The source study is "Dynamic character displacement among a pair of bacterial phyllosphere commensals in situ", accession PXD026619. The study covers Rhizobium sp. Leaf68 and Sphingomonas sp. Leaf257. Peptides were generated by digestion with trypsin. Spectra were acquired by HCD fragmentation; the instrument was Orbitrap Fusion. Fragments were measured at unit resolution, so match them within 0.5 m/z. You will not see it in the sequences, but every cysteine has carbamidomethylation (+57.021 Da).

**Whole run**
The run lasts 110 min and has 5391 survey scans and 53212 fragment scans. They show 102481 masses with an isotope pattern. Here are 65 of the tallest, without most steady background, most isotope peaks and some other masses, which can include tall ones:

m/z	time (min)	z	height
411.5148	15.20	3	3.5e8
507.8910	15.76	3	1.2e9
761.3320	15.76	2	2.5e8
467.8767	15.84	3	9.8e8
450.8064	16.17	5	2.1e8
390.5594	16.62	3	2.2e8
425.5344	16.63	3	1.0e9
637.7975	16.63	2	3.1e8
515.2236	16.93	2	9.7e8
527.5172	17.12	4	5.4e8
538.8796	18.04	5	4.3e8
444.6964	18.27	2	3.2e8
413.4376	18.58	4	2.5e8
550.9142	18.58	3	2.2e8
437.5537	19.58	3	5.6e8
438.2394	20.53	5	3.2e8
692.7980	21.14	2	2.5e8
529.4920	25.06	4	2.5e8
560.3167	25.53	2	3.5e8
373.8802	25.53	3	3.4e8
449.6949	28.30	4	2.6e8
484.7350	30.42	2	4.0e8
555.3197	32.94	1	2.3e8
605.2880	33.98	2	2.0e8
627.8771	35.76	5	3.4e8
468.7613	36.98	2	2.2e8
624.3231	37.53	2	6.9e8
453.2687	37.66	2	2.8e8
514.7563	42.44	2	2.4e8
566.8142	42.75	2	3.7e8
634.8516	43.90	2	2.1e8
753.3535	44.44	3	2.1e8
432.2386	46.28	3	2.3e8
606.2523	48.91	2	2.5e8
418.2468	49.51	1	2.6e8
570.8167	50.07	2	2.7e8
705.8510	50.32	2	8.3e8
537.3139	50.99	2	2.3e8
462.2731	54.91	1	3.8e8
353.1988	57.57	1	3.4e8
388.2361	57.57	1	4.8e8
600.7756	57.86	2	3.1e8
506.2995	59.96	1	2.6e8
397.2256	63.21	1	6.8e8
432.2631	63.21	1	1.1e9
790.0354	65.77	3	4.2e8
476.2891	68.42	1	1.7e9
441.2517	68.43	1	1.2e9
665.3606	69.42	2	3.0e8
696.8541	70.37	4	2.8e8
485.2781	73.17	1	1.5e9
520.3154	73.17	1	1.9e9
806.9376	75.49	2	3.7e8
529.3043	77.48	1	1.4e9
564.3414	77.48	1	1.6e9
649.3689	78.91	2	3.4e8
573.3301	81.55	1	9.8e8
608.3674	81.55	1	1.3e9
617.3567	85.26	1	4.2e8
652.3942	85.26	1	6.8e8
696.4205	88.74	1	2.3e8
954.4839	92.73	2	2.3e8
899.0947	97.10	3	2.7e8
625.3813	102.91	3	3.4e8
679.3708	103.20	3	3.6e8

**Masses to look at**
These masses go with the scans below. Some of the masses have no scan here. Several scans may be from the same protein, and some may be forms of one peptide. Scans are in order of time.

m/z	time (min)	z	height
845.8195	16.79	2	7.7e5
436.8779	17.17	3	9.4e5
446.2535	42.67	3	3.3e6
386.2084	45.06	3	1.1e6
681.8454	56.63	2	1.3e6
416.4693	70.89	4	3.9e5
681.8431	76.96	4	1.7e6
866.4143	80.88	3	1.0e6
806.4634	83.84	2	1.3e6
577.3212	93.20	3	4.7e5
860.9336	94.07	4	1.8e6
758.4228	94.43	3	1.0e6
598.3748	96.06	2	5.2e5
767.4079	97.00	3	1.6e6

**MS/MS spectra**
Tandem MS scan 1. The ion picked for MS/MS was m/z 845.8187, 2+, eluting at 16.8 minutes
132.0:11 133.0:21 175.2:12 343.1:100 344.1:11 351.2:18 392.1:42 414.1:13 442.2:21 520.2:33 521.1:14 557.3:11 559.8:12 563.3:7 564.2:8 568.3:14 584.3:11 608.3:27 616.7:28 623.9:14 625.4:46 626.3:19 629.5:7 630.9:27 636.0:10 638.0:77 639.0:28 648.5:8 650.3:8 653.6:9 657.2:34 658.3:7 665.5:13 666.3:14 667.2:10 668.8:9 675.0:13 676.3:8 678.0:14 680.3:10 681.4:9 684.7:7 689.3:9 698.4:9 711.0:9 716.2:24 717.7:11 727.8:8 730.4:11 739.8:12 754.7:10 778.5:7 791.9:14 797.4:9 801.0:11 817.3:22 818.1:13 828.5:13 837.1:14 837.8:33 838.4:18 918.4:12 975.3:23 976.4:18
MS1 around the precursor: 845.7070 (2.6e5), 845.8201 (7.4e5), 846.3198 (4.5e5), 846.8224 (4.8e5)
Labelled peaks: 175.2 -> y1 +R, 392.1 -> y3 +GC, 520.2 -> y4 +Q, 657.2 -> y5 +H, 817.3 -> y6 +C, 918.4 -> y7 +T, 975.3 -> y8 +G, 568.3 -> y9++ +C, 625.4 -> y10++ +N, 343.1 -> b3 +(-17.03)-QAC, 442.2 -> b4 +V, 716.2 -> b6 +NC, 414.1 -> a4, 837.8 -> p-NH3++, 521.1 -> y4 M+1, 658.3 -> y5 M+1, 818.1 -> y6 M+1, 976.4 -> y8 M+1
Possible identities:
  (-17.03)-QACVNCGTCHQGCR: near certain
From: GMC family oxidoreductase (N4G62_00230, A0ABU5LL35, Sphingomonas sanguinis)

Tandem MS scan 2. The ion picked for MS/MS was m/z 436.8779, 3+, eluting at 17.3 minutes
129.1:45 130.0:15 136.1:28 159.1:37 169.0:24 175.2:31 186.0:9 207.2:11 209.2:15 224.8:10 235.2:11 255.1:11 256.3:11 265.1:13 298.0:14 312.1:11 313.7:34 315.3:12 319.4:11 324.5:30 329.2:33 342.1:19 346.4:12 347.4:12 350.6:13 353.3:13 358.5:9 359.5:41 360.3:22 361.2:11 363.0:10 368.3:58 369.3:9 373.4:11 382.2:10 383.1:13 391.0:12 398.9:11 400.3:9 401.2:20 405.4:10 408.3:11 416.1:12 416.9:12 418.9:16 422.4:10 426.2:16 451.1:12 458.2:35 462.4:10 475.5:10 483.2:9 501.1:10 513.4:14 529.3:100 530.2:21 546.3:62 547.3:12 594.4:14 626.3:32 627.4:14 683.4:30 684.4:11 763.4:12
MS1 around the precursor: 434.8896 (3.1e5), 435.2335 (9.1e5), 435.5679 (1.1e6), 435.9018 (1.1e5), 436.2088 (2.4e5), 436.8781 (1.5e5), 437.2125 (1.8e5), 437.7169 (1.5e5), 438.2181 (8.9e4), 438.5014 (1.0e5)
Labelled peaks: 175.2 -> y1 +R, 546.3 -> y4 +WGQ, 683.4 -> y5 +H, 391.0 -> y6++ +P, 401.2 -> b3 +DRE, 529.3 -> b4 +Q, 626.3 -> b5 +P, 313.7 -> b5++, 763.4 -> b6 +H, 475.5 -> b7++ +W, 342.1 -> y5++ or y3-H2O, 159.1 -> immonium W, 530.2 -> b4 M+1, 547.3 -> y4 M+1, 627.4 -> b5 M+1, 684.4 -> y5 M+1
Possible identities:
  DREQPHWGQR: near certain
From: GMC family oxidoreductase (N4G62_00230, A0ABU5LL35, Sphingomonas sanguinis)

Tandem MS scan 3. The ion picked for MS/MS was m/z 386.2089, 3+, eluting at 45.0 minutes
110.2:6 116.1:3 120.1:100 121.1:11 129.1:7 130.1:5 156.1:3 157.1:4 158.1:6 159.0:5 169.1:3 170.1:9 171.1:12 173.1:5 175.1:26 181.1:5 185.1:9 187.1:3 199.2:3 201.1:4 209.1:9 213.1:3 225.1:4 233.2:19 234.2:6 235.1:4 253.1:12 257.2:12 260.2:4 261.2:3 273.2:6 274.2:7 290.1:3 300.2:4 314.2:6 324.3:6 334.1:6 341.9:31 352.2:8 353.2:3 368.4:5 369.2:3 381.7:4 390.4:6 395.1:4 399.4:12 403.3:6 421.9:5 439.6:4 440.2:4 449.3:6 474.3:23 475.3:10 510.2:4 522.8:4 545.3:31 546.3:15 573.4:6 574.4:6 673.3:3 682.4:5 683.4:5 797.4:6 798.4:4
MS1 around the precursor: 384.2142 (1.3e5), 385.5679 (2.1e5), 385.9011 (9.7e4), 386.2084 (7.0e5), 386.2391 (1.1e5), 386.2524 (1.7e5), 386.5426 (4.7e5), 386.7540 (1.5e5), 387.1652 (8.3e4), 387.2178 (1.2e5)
Labelled peaks: 175.1 -> y1 +R, 290.1 -> y2 +D, 403.3 -> y3 +L, 474.3 -> y4 +A, 545.3 -> y5 +A, 682.4 -> y6 +H, 341.9 -> y6++, 797.4 -> y7 +D, 399.4 -> y7++, 233.2 -> a2, 110.2 -> immonium H, 120.1 -> immonium F, 546.3 -> y5 M+1
Possible identities:
  FLVDHAALDR: near certain
From: N-succinylarginine dihydrolase (astB, A0A147J8A6, Sphingomonas sanguinis)

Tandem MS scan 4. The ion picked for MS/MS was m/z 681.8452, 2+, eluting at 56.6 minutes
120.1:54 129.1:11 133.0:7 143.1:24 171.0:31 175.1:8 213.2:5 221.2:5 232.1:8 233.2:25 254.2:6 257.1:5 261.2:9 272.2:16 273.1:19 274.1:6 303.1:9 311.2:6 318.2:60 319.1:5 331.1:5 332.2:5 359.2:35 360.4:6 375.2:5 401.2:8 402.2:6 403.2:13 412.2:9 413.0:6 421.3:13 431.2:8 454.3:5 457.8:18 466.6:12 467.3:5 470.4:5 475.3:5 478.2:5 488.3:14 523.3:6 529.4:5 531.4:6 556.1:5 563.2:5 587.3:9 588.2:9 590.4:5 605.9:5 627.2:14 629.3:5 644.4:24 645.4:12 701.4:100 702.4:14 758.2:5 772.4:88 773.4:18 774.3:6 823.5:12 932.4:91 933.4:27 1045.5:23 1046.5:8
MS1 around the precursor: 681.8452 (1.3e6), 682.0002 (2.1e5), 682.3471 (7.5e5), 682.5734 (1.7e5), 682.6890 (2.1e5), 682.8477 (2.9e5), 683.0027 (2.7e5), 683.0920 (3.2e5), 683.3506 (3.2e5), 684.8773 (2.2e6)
Labelled peaks: 175.1 -> y1 +R, 272.2 -> y2 +P, 359.2 -> y3 +S, 488.3 -> y4 +E, 587.3 -> y5 +V, 644.4 -> y6 +G, 701.4 -> y7 +G, 772.4 -> y8 +A, 932.4 -> y9 +C, 1045.5 -> y10 +L, 523.3 -> y10++, 171.0 -> b2 +AV, 318.2 -> b3 +F, 431.2 -> b4 +L, 254.2 -> y2-H2O, 457.8 -> y9-H2O++, 143.1 -> a2, 403.2 -> a4, 120.1 -> immonium F, 360.4 -> y3 M+1, 645.4 -> y6 M+1, 702.4 -> y7 M+1, 773.4 -> y8 M+1, 933.4 -> y9 M+1, 1046.5 -> y10 M+1
Possible identities:
  AVFLCAGGVESPR: near certain
From: GMC family oxidoreductase (N4G62_00230, A0ABU5LL35, Sphingomonas sanguinis)

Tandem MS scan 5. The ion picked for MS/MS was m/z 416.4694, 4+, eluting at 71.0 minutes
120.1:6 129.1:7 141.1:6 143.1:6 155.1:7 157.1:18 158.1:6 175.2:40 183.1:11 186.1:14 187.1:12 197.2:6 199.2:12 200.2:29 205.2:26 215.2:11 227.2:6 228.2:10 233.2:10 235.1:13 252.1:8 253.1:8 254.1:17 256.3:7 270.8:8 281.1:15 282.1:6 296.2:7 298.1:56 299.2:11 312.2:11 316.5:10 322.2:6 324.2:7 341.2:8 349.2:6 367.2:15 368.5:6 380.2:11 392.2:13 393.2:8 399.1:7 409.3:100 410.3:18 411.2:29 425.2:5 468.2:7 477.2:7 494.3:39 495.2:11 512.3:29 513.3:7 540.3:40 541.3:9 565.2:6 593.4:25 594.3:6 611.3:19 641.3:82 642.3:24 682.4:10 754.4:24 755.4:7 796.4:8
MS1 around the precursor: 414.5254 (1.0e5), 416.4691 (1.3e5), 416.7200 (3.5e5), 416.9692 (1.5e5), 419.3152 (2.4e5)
Labelled peaks: 175.2 -> y1 +R, 312.2 -> y2 +H, 409.3 -> y3 +P, 205.2 -> y3++, 540.3 -> y4 +M, 270.8 -> y4++, 641.3 -> y5 +T, 754.4 -> y6 +L, 298.1 -> b2 +CH, 411.2 -> b3 +L, 512.3 -> b4 +T, 611.3 -> b5 +V, 682.4 -> b6 +A, 796.4 -> b7 +N, 392.2 -> y3-NH3, 425.2 -> y7-H2O++, 494.3 -> b4-H2O, 593.4 -> b5-H2O, 410.3 -> y3 M+1, 495.2 -> b4-H2O M+1, 513.3 -> b4 M+1, 541.3 -> y4 M+1, 594.3 -> b5-H2O M+1, 642.3 -> y5 M+1, 755.4 -> y6 M+1
Possible identities:
  CHLTVANLLTMPHR: near certain
From: N-succinylarginine dihydrolase (astB, A0A147J8A6, Sphingomonas sanguinis)

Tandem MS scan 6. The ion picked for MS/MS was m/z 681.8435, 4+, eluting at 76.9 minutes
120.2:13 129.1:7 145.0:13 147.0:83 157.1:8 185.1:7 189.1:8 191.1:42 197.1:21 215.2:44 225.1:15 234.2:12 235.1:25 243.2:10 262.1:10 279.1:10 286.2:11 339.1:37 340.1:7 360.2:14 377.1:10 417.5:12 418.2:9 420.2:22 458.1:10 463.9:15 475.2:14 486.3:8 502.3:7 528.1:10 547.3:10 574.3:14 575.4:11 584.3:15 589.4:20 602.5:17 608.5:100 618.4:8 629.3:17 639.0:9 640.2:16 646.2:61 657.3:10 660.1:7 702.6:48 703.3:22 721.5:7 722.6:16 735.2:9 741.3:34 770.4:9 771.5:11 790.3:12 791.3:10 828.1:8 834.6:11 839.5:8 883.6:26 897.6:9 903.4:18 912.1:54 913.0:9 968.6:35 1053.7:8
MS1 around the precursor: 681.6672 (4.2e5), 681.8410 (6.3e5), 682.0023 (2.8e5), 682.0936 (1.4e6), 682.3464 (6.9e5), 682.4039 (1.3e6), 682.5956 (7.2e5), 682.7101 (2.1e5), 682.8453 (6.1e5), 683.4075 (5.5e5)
Labelled peaks: 418.2 -> y4, 702.6 -> y7 +GNL, 839.5 -> y8 +H, 420.2 -> y8++, 463.9 -> y9++ +S, 584.3 -> y12++ +AGL, 528.1 -> y15+++ +HNY, 883.6 -> y17++ +PS, 912.1 -> y18++ +G, 608.5 -> y18+++, 968.6 -> y19++ +I, 646.2 -> y19+++, 1053.7 -> y21++ +GI, 741.3 -> y22+++ +D, 790.3 -> y23+++ +F, 828.1 -> y24+++ +N, 243.2 -> b2 +EI, 157.1 -> y1-H2O, 225.1 -> b2-H2O, 486.3 -> b4-H2O, 215.2 -> a2, 120.2 -> immonium F
Possible identities:
  EINFDGIIGPSHNYAGLSHGNLAATR: near certain
From: N-succinylarginine dihydrolase (astB, A0A147J8A6, Sphingomonas sanguinis)

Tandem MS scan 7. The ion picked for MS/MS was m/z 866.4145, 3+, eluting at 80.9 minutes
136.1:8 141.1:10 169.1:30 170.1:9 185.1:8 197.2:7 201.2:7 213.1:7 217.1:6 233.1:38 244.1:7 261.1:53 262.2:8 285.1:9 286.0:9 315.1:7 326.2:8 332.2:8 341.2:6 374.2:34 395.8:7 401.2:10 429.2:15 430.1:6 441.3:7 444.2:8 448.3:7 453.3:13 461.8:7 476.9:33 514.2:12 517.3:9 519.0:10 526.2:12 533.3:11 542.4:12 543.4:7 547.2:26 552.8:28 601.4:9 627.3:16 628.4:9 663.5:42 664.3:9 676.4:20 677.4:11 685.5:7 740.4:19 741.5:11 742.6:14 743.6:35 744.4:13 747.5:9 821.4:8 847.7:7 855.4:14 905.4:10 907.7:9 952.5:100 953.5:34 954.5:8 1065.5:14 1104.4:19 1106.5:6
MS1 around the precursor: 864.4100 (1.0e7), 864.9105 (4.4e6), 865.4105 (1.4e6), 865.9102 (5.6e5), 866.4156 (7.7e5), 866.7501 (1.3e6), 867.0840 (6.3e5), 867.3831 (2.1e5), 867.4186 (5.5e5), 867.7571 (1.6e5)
Labelled peaks: 213.1 -> y3++ +SYR, 526.2 -> y4 +T, 627.3 -> y5 +T, 740.4 -> y6 +I, 855.4 -> y7 +D, 952.5 -> y8 +P, 476.9 -> y8++, 1065.5 -> y9 +L, 533.3 -> y9++, 663.5 -> y11++ +PY, 747.5 -> y13++ +PA, 285.1 -> b2 +HF, 448.3 -> b3 +Y, 547.2 -> b4 +V, 395.8 -> b6++ +EN, 905.4 -> b7 +D, 453.3 -> b7++, 517.3 -> b8++ +Q, 1104.4 -> b9 +A, 552.8 -> b9++, 601.4 -> b10++ +P, 685.5 -> b12++ +AP, 676.4 -> b5 or b12-H2O++, 136.1 -> immonium Y, 628.4 -> y5 M+1, 741.5 -> y6 M+1, 953.5 -> y8 M+1
Possible identities:
  HFYVENDQAPAPYLPDITTSYR: near certain
From: Sugar phosphate isomerase/epimerase (N4G62_07580, A0ABU5LQ69, Sphingomonas sanguinis)

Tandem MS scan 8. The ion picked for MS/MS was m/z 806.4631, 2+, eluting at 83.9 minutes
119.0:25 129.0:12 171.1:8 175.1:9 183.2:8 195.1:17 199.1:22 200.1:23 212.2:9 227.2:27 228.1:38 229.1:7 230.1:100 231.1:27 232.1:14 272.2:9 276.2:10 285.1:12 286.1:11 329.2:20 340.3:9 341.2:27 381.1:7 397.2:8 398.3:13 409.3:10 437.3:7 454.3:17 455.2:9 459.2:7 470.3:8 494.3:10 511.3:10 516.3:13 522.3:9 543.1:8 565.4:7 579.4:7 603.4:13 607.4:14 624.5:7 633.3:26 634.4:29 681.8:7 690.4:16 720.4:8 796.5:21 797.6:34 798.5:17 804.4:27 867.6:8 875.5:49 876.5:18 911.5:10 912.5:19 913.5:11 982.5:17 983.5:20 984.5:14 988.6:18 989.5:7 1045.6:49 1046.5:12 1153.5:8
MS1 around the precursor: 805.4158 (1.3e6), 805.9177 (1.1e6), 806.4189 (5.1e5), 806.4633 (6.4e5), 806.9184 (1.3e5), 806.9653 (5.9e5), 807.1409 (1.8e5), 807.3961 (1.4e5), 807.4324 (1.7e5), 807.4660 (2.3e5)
Labelled peaks: 175.1 -> y1 +R, 459.2 -> y4 +QVG, 516.3 -> y5 +G, 603.4 -> y6 +S, 690.4 -> y7 +S, 804.4 -> y8 +N, 875.5 -> y9 +A, 988.6 -> y10 +L, 1045.6 -> y11 +G, 227.2 -> b2 +LL, 340.3 -> b3 +L, 454.3 -> b4 +N, 624.5 -> b6 +LG, 437.3 -> b4-NH3, 607.4 -> b6-NH3, 720.4 -> b7-NH3, 797.6 -> p-H2O++, 876.5 -> y9 M+1, 989.5 -> y10 M+1, 1046.5 -> y11 M+1
Possible identities:
  LLLNLGLANSSGQVGR: near certain
From: GMC family oxidoreductase (N4G62_00230, A0ABU5LL35, Sphingomonas sanguinis)

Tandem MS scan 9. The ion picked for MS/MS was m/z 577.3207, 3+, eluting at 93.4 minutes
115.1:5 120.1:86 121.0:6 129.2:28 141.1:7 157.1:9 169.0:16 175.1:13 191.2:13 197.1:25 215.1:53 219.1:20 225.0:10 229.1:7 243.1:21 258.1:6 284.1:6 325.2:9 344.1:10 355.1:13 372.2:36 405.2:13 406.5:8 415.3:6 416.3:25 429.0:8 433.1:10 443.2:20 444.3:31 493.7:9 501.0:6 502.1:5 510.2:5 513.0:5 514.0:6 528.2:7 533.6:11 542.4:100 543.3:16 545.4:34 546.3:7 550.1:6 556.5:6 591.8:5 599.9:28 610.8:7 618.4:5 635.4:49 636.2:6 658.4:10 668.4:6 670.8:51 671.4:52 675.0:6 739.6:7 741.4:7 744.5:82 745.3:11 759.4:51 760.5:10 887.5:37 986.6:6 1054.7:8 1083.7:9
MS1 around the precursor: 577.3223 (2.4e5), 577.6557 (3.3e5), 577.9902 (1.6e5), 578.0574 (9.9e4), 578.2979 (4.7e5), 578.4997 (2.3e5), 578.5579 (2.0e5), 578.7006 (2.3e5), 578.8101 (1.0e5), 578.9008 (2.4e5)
Labelled peaks: 175.1 -> y1 +R, 416.3 -> y4 +AVA, 545.4 -> y5 +E, 658.4 -> y6 +L, 759.4 -> y7 +T, 887.5 -> y8 +K, 444.3 -> y8++, 986.6 -> y9 +V, 493.7 -> y9++, 1083.7 -> y10 +P, 542.4 -> y10++, 599.9 -> y11++ +D, 635.4 -> y12++ +A, 670.8 -> y13++ +A, 744.5 -> y14++ +F, 243.1 -> b2 +EL, 157.1 -> y1-H2O, 229.1 -> y2-NH3, 741.4 -> y7-H2O, 225.0 -> b2-H2O, 372.2 -> b3-H2O, 443.2 -> b4-H2O, 215.1 -> a2, 120.1 -> immonium F, 546.3 -> y5 M+1, 760.5 -> y7 M+1
Possible identities:
  ELFAADPVKTLEAVAR: near certain
From: Sugar phosphate isomerase/epimerase (N4G62_07580, A0ABU5LQ69, Sphingomonas sanguinis)

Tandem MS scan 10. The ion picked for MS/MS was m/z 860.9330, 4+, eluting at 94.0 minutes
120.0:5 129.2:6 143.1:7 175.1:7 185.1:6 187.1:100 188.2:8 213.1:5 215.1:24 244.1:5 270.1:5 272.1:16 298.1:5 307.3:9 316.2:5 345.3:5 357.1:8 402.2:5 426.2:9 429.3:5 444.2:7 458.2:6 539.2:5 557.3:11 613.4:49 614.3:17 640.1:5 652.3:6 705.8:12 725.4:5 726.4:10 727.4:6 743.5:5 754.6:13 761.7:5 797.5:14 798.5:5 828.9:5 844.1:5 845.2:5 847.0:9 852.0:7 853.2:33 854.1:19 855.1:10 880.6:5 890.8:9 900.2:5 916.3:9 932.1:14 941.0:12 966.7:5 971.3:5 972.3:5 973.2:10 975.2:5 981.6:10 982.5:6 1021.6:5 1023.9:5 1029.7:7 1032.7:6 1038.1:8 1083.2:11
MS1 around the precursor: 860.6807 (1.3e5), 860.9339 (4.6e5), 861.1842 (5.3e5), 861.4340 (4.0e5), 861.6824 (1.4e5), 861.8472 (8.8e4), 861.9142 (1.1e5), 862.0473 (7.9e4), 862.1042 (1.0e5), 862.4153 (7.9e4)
Labelled peaks: 175.1 -> y1 +R, 402.2 -> y3 +IN, 613.4 -> y5 +PN, 307.3 -> y5++, 726.4 -> y6 +L, 797.5 -> y7 +A, 975.2 -> y17++, 1032.7 -> y18++ +D, 1083.2 -> y19++ +T, 853.2 -> y22+++ +PYM, 215.1 -> b2 +TL, 272.1 -> b3 +G, 458.2 -> b5 +AD, 981.6 -> b10, 187.1 -> a2, 244.1 -> a3, 614.3 -> y5 M+1, 727.4 -> y6 M+1, 798.5 -> y7 M+1
Possible identities:
  TLGADTVILPYMTDEHRTEAGWNAALPNINR picked at isotope +1: toss-up
  TLGADTIVLPYMTDEHRTEAGWNAALPNINR picked at isotope +1: long shot
More than one sequence is compatible with the scan.

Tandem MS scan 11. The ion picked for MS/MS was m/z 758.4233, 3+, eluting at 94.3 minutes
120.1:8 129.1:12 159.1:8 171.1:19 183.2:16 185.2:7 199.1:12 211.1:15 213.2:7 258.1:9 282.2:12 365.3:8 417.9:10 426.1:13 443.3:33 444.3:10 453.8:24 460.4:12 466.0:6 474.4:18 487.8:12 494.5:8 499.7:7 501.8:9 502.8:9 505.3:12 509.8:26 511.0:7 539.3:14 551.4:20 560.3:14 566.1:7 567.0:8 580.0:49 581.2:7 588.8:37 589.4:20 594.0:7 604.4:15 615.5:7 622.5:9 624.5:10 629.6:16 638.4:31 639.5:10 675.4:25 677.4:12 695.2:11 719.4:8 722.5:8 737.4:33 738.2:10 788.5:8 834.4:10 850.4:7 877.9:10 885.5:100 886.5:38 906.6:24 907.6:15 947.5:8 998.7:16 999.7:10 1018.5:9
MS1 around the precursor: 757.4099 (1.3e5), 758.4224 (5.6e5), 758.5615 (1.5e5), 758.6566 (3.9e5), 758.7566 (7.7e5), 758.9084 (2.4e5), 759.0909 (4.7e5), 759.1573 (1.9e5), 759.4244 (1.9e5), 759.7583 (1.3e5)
Labelled peaks: 505.3 -> y5, 604.4 -> y6 +V, 675.4 -> y7 +A, 788.5 -> y8 +I, 885.5 -> y9 +P, 443.3 -> y9++, 998.7 -> y10 +L, 499.7 -> y10++, 737.4 -> b8, 834.4 -> b9 +P, 417.9 -> b9++, 947.5 -> b10 +L, 474.4 -> b10++, 1018.5 -> b11 +A, 509.8 -> b11++, 560.3 -> b12++ +T, 588.8 -> b13++ +G, 638.4 -> b14++ +V, 695.2 -> b15++ +L, 719.4 -> b8-H2O, 551.4 -> b12-H2O++, 580.0 -> b13-H2O++, 129.1 -> a2 or y1-H2O, 738.2 -> b8 M+1, 886.5 -> y9 M+1, 999.7 -> y10 M+1
Possible identities:
  VGHGGTLDPLATGVLPIAVGEATK: near certain
From: tRNA pseudouridine synthase B (truB, A0ABU5LQN4, Sphingomonas sanguinis)

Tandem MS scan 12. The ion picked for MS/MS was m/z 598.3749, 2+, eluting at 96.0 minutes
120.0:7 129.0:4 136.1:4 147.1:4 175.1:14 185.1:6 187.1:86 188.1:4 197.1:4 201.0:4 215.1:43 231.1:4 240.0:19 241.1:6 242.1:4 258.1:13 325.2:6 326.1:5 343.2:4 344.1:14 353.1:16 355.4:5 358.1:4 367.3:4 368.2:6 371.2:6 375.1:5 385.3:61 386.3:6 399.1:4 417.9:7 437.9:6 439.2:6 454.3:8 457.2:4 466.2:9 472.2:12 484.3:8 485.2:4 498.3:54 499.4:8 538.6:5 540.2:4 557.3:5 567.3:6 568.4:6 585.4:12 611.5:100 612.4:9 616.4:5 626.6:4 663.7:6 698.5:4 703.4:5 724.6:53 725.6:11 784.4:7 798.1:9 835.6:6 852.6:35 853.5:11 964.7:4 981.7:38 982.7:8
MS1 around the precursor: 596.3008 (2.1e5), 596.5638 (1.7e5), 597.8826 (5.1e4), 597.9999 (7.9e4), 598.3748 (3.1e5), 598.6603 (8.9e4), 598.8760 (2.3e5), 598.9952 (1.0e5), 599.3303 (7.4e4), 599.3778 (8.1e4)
Labelled peaks: 175.1 -> y1 +R, 385.3 -> y3 +PL, 498.3 -> y4 +L, 611.5 -> y5 +L, 724.6 -> y6 +I, 852.6 -> y7 +Q, 981.7 -> y8 +E, 215.1 -> b2 +TL, 344.1 -> b3 +E, 472.2 -> b4 +Q, 585.4 -> b5 +I, 698.5 -> b6 +L, 367.3 -> y3-H2O, 368.2 -> y3-NH3, 835.6 -> y7-NH3, 964.7 -> y8-NH3, 197.1 -> b2-H2O, 454.3 -> b4-H2O, 567.3 -> b5-H2O, 187.1 -> a2, 557.3 -> a5, 386.3 -> y3 M+1, 499.4 -> y4 M+1, 612.4 -> y5 M+1, 725.6 -> y6 M+1, 853.5 -> y7 M+1, 982.7 -> y8 M+1
Possible identities:
  TLEQILLPLR: near certain
From: tRNA pseudouridine synthase B (truB, A0ABU5LQN4, Sphingomonas sanguinis)

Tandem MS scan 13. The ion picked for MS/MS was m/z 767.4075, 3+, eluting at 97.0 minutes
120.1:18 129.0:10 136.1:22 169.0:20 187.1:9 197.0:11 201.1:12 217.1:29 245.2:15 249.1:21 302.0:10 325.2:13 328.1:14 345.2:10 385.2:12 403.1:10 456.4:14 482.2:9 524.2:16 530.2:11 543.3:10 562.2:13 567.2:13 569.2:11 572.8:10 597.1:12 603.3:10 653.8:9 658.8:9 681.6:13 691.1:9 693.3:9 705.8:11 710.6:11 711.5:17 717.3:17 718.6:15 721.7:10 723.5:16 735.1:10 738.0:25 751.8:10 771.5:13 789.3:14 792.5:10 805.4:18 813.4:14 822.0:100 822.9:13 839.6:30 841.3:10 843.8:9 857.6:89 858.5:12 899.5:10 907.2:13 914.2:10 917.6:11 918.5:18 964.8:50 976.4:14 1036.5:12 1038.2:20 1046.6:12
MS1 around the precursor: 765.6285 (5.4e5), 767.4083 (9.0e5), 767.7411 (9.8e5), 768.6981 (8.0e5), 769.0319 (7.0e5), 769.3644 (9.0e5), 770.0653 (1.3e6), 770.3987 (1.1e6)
Labelled peaks: 562.2 -> y5, 805.4 -> y7 +NE, 918.5 -> y8 +L, 1046.6 -> y9 +K, 681.6 -> y12++ +SLD, 738.0 -> y13++ +I, 822.0 -> y15++ +PA, 857.6 -> y16++ +A, 914.2 -> y17++ +L, 964.8 -> y18++ +T, 1038.2 -> y19++ +F, 129.0 -> b2 +AG, 569.2 -> b6-H2O, 120.1 -> immonium F
Possible identities:
  AGPFTLAPAISLDKLNEMGQAR: near certain
From: tRNA pseudouridine synthase B (truB, A0ABU5LQN4, Sphingomonas sanguinis)

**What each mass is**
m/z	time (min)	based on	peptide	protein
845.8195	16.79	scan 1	(-17.03)-QACVNCGTCHQGCR	GMC family oxidoreductase (A0ABU5LL35)
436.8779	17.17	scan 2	DREQPHWGQR	GMC family oxidoreductase (A0ABU5LL35)
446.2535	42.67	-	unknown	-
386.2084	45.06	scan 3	FLVDHAALDR	astB
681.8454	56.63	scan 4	AVFLCAGGVESPR	GMC family oxidoreductase (A0ABU5LL35)
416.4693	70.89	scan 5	CHLTVANLLTMPHR	astB
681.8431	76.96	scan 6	EINFDGIIGPSHNYAGLSHGNLAATR	astB
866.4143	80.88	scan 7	HFYVENDQAPAPYLPDITTSYR	Sugar phosphate isomerase/epimerase (A0ABU5LQ69)
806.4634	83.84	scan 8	LLLNLGLANSSGQVGR	GMC family oxidoreductase (A0ABU5LL35)
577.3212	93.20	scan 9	ELFAADPVKTLEAVAR	Sugar phosphate isomerase/epimerase (A0ABU5LQ69)
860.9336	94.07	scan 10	TLGADTVILPYMTDEHRTEAGWNAALPNINR picked at isotope +1 (uncertain)	-
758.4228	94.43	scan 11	VGHGGTLDPLATGVLPIAVGEATK	truB
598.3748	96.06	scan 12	TLEQILLPLR	truB
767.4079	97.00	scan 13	AGPFTLAPAISLDKLNEMGQAR	truB

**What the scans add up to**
- Scans 1, 2, 4 and 8: 4 peptides of GMC family oxidoreductase (N4G62_00230, A0ABU5LL35, Sphingomonas sanguinis). These scans cover residues 186-209 and 266-294 of its 512 residues.
- Scans 3, 5 and 6: 3 peptides of N-succinylarginine dihydrolase (astB, A0A147J8A6, Sphingomonas sanguinis). These scans cover residues 4-29, 115-128 and 362-371 of its 417 residues.
- Scans 7 and 9: 2 peptides of Sugar phosphate isomerase/epimerase (N4G62_07580, A0ABU5LQ69, Sphingomonas sanguinis). These scans cover residues 41-56 and 249-270 of its 277 residues.
- Scans 11, 12 and 13: 3 peptides of tRNA pseudouridine synthase B (truB, A0ABU5LQN4, Sphingomonas sanguinis). These scans cover residues 37-60 and 205-236 of its 299 residues.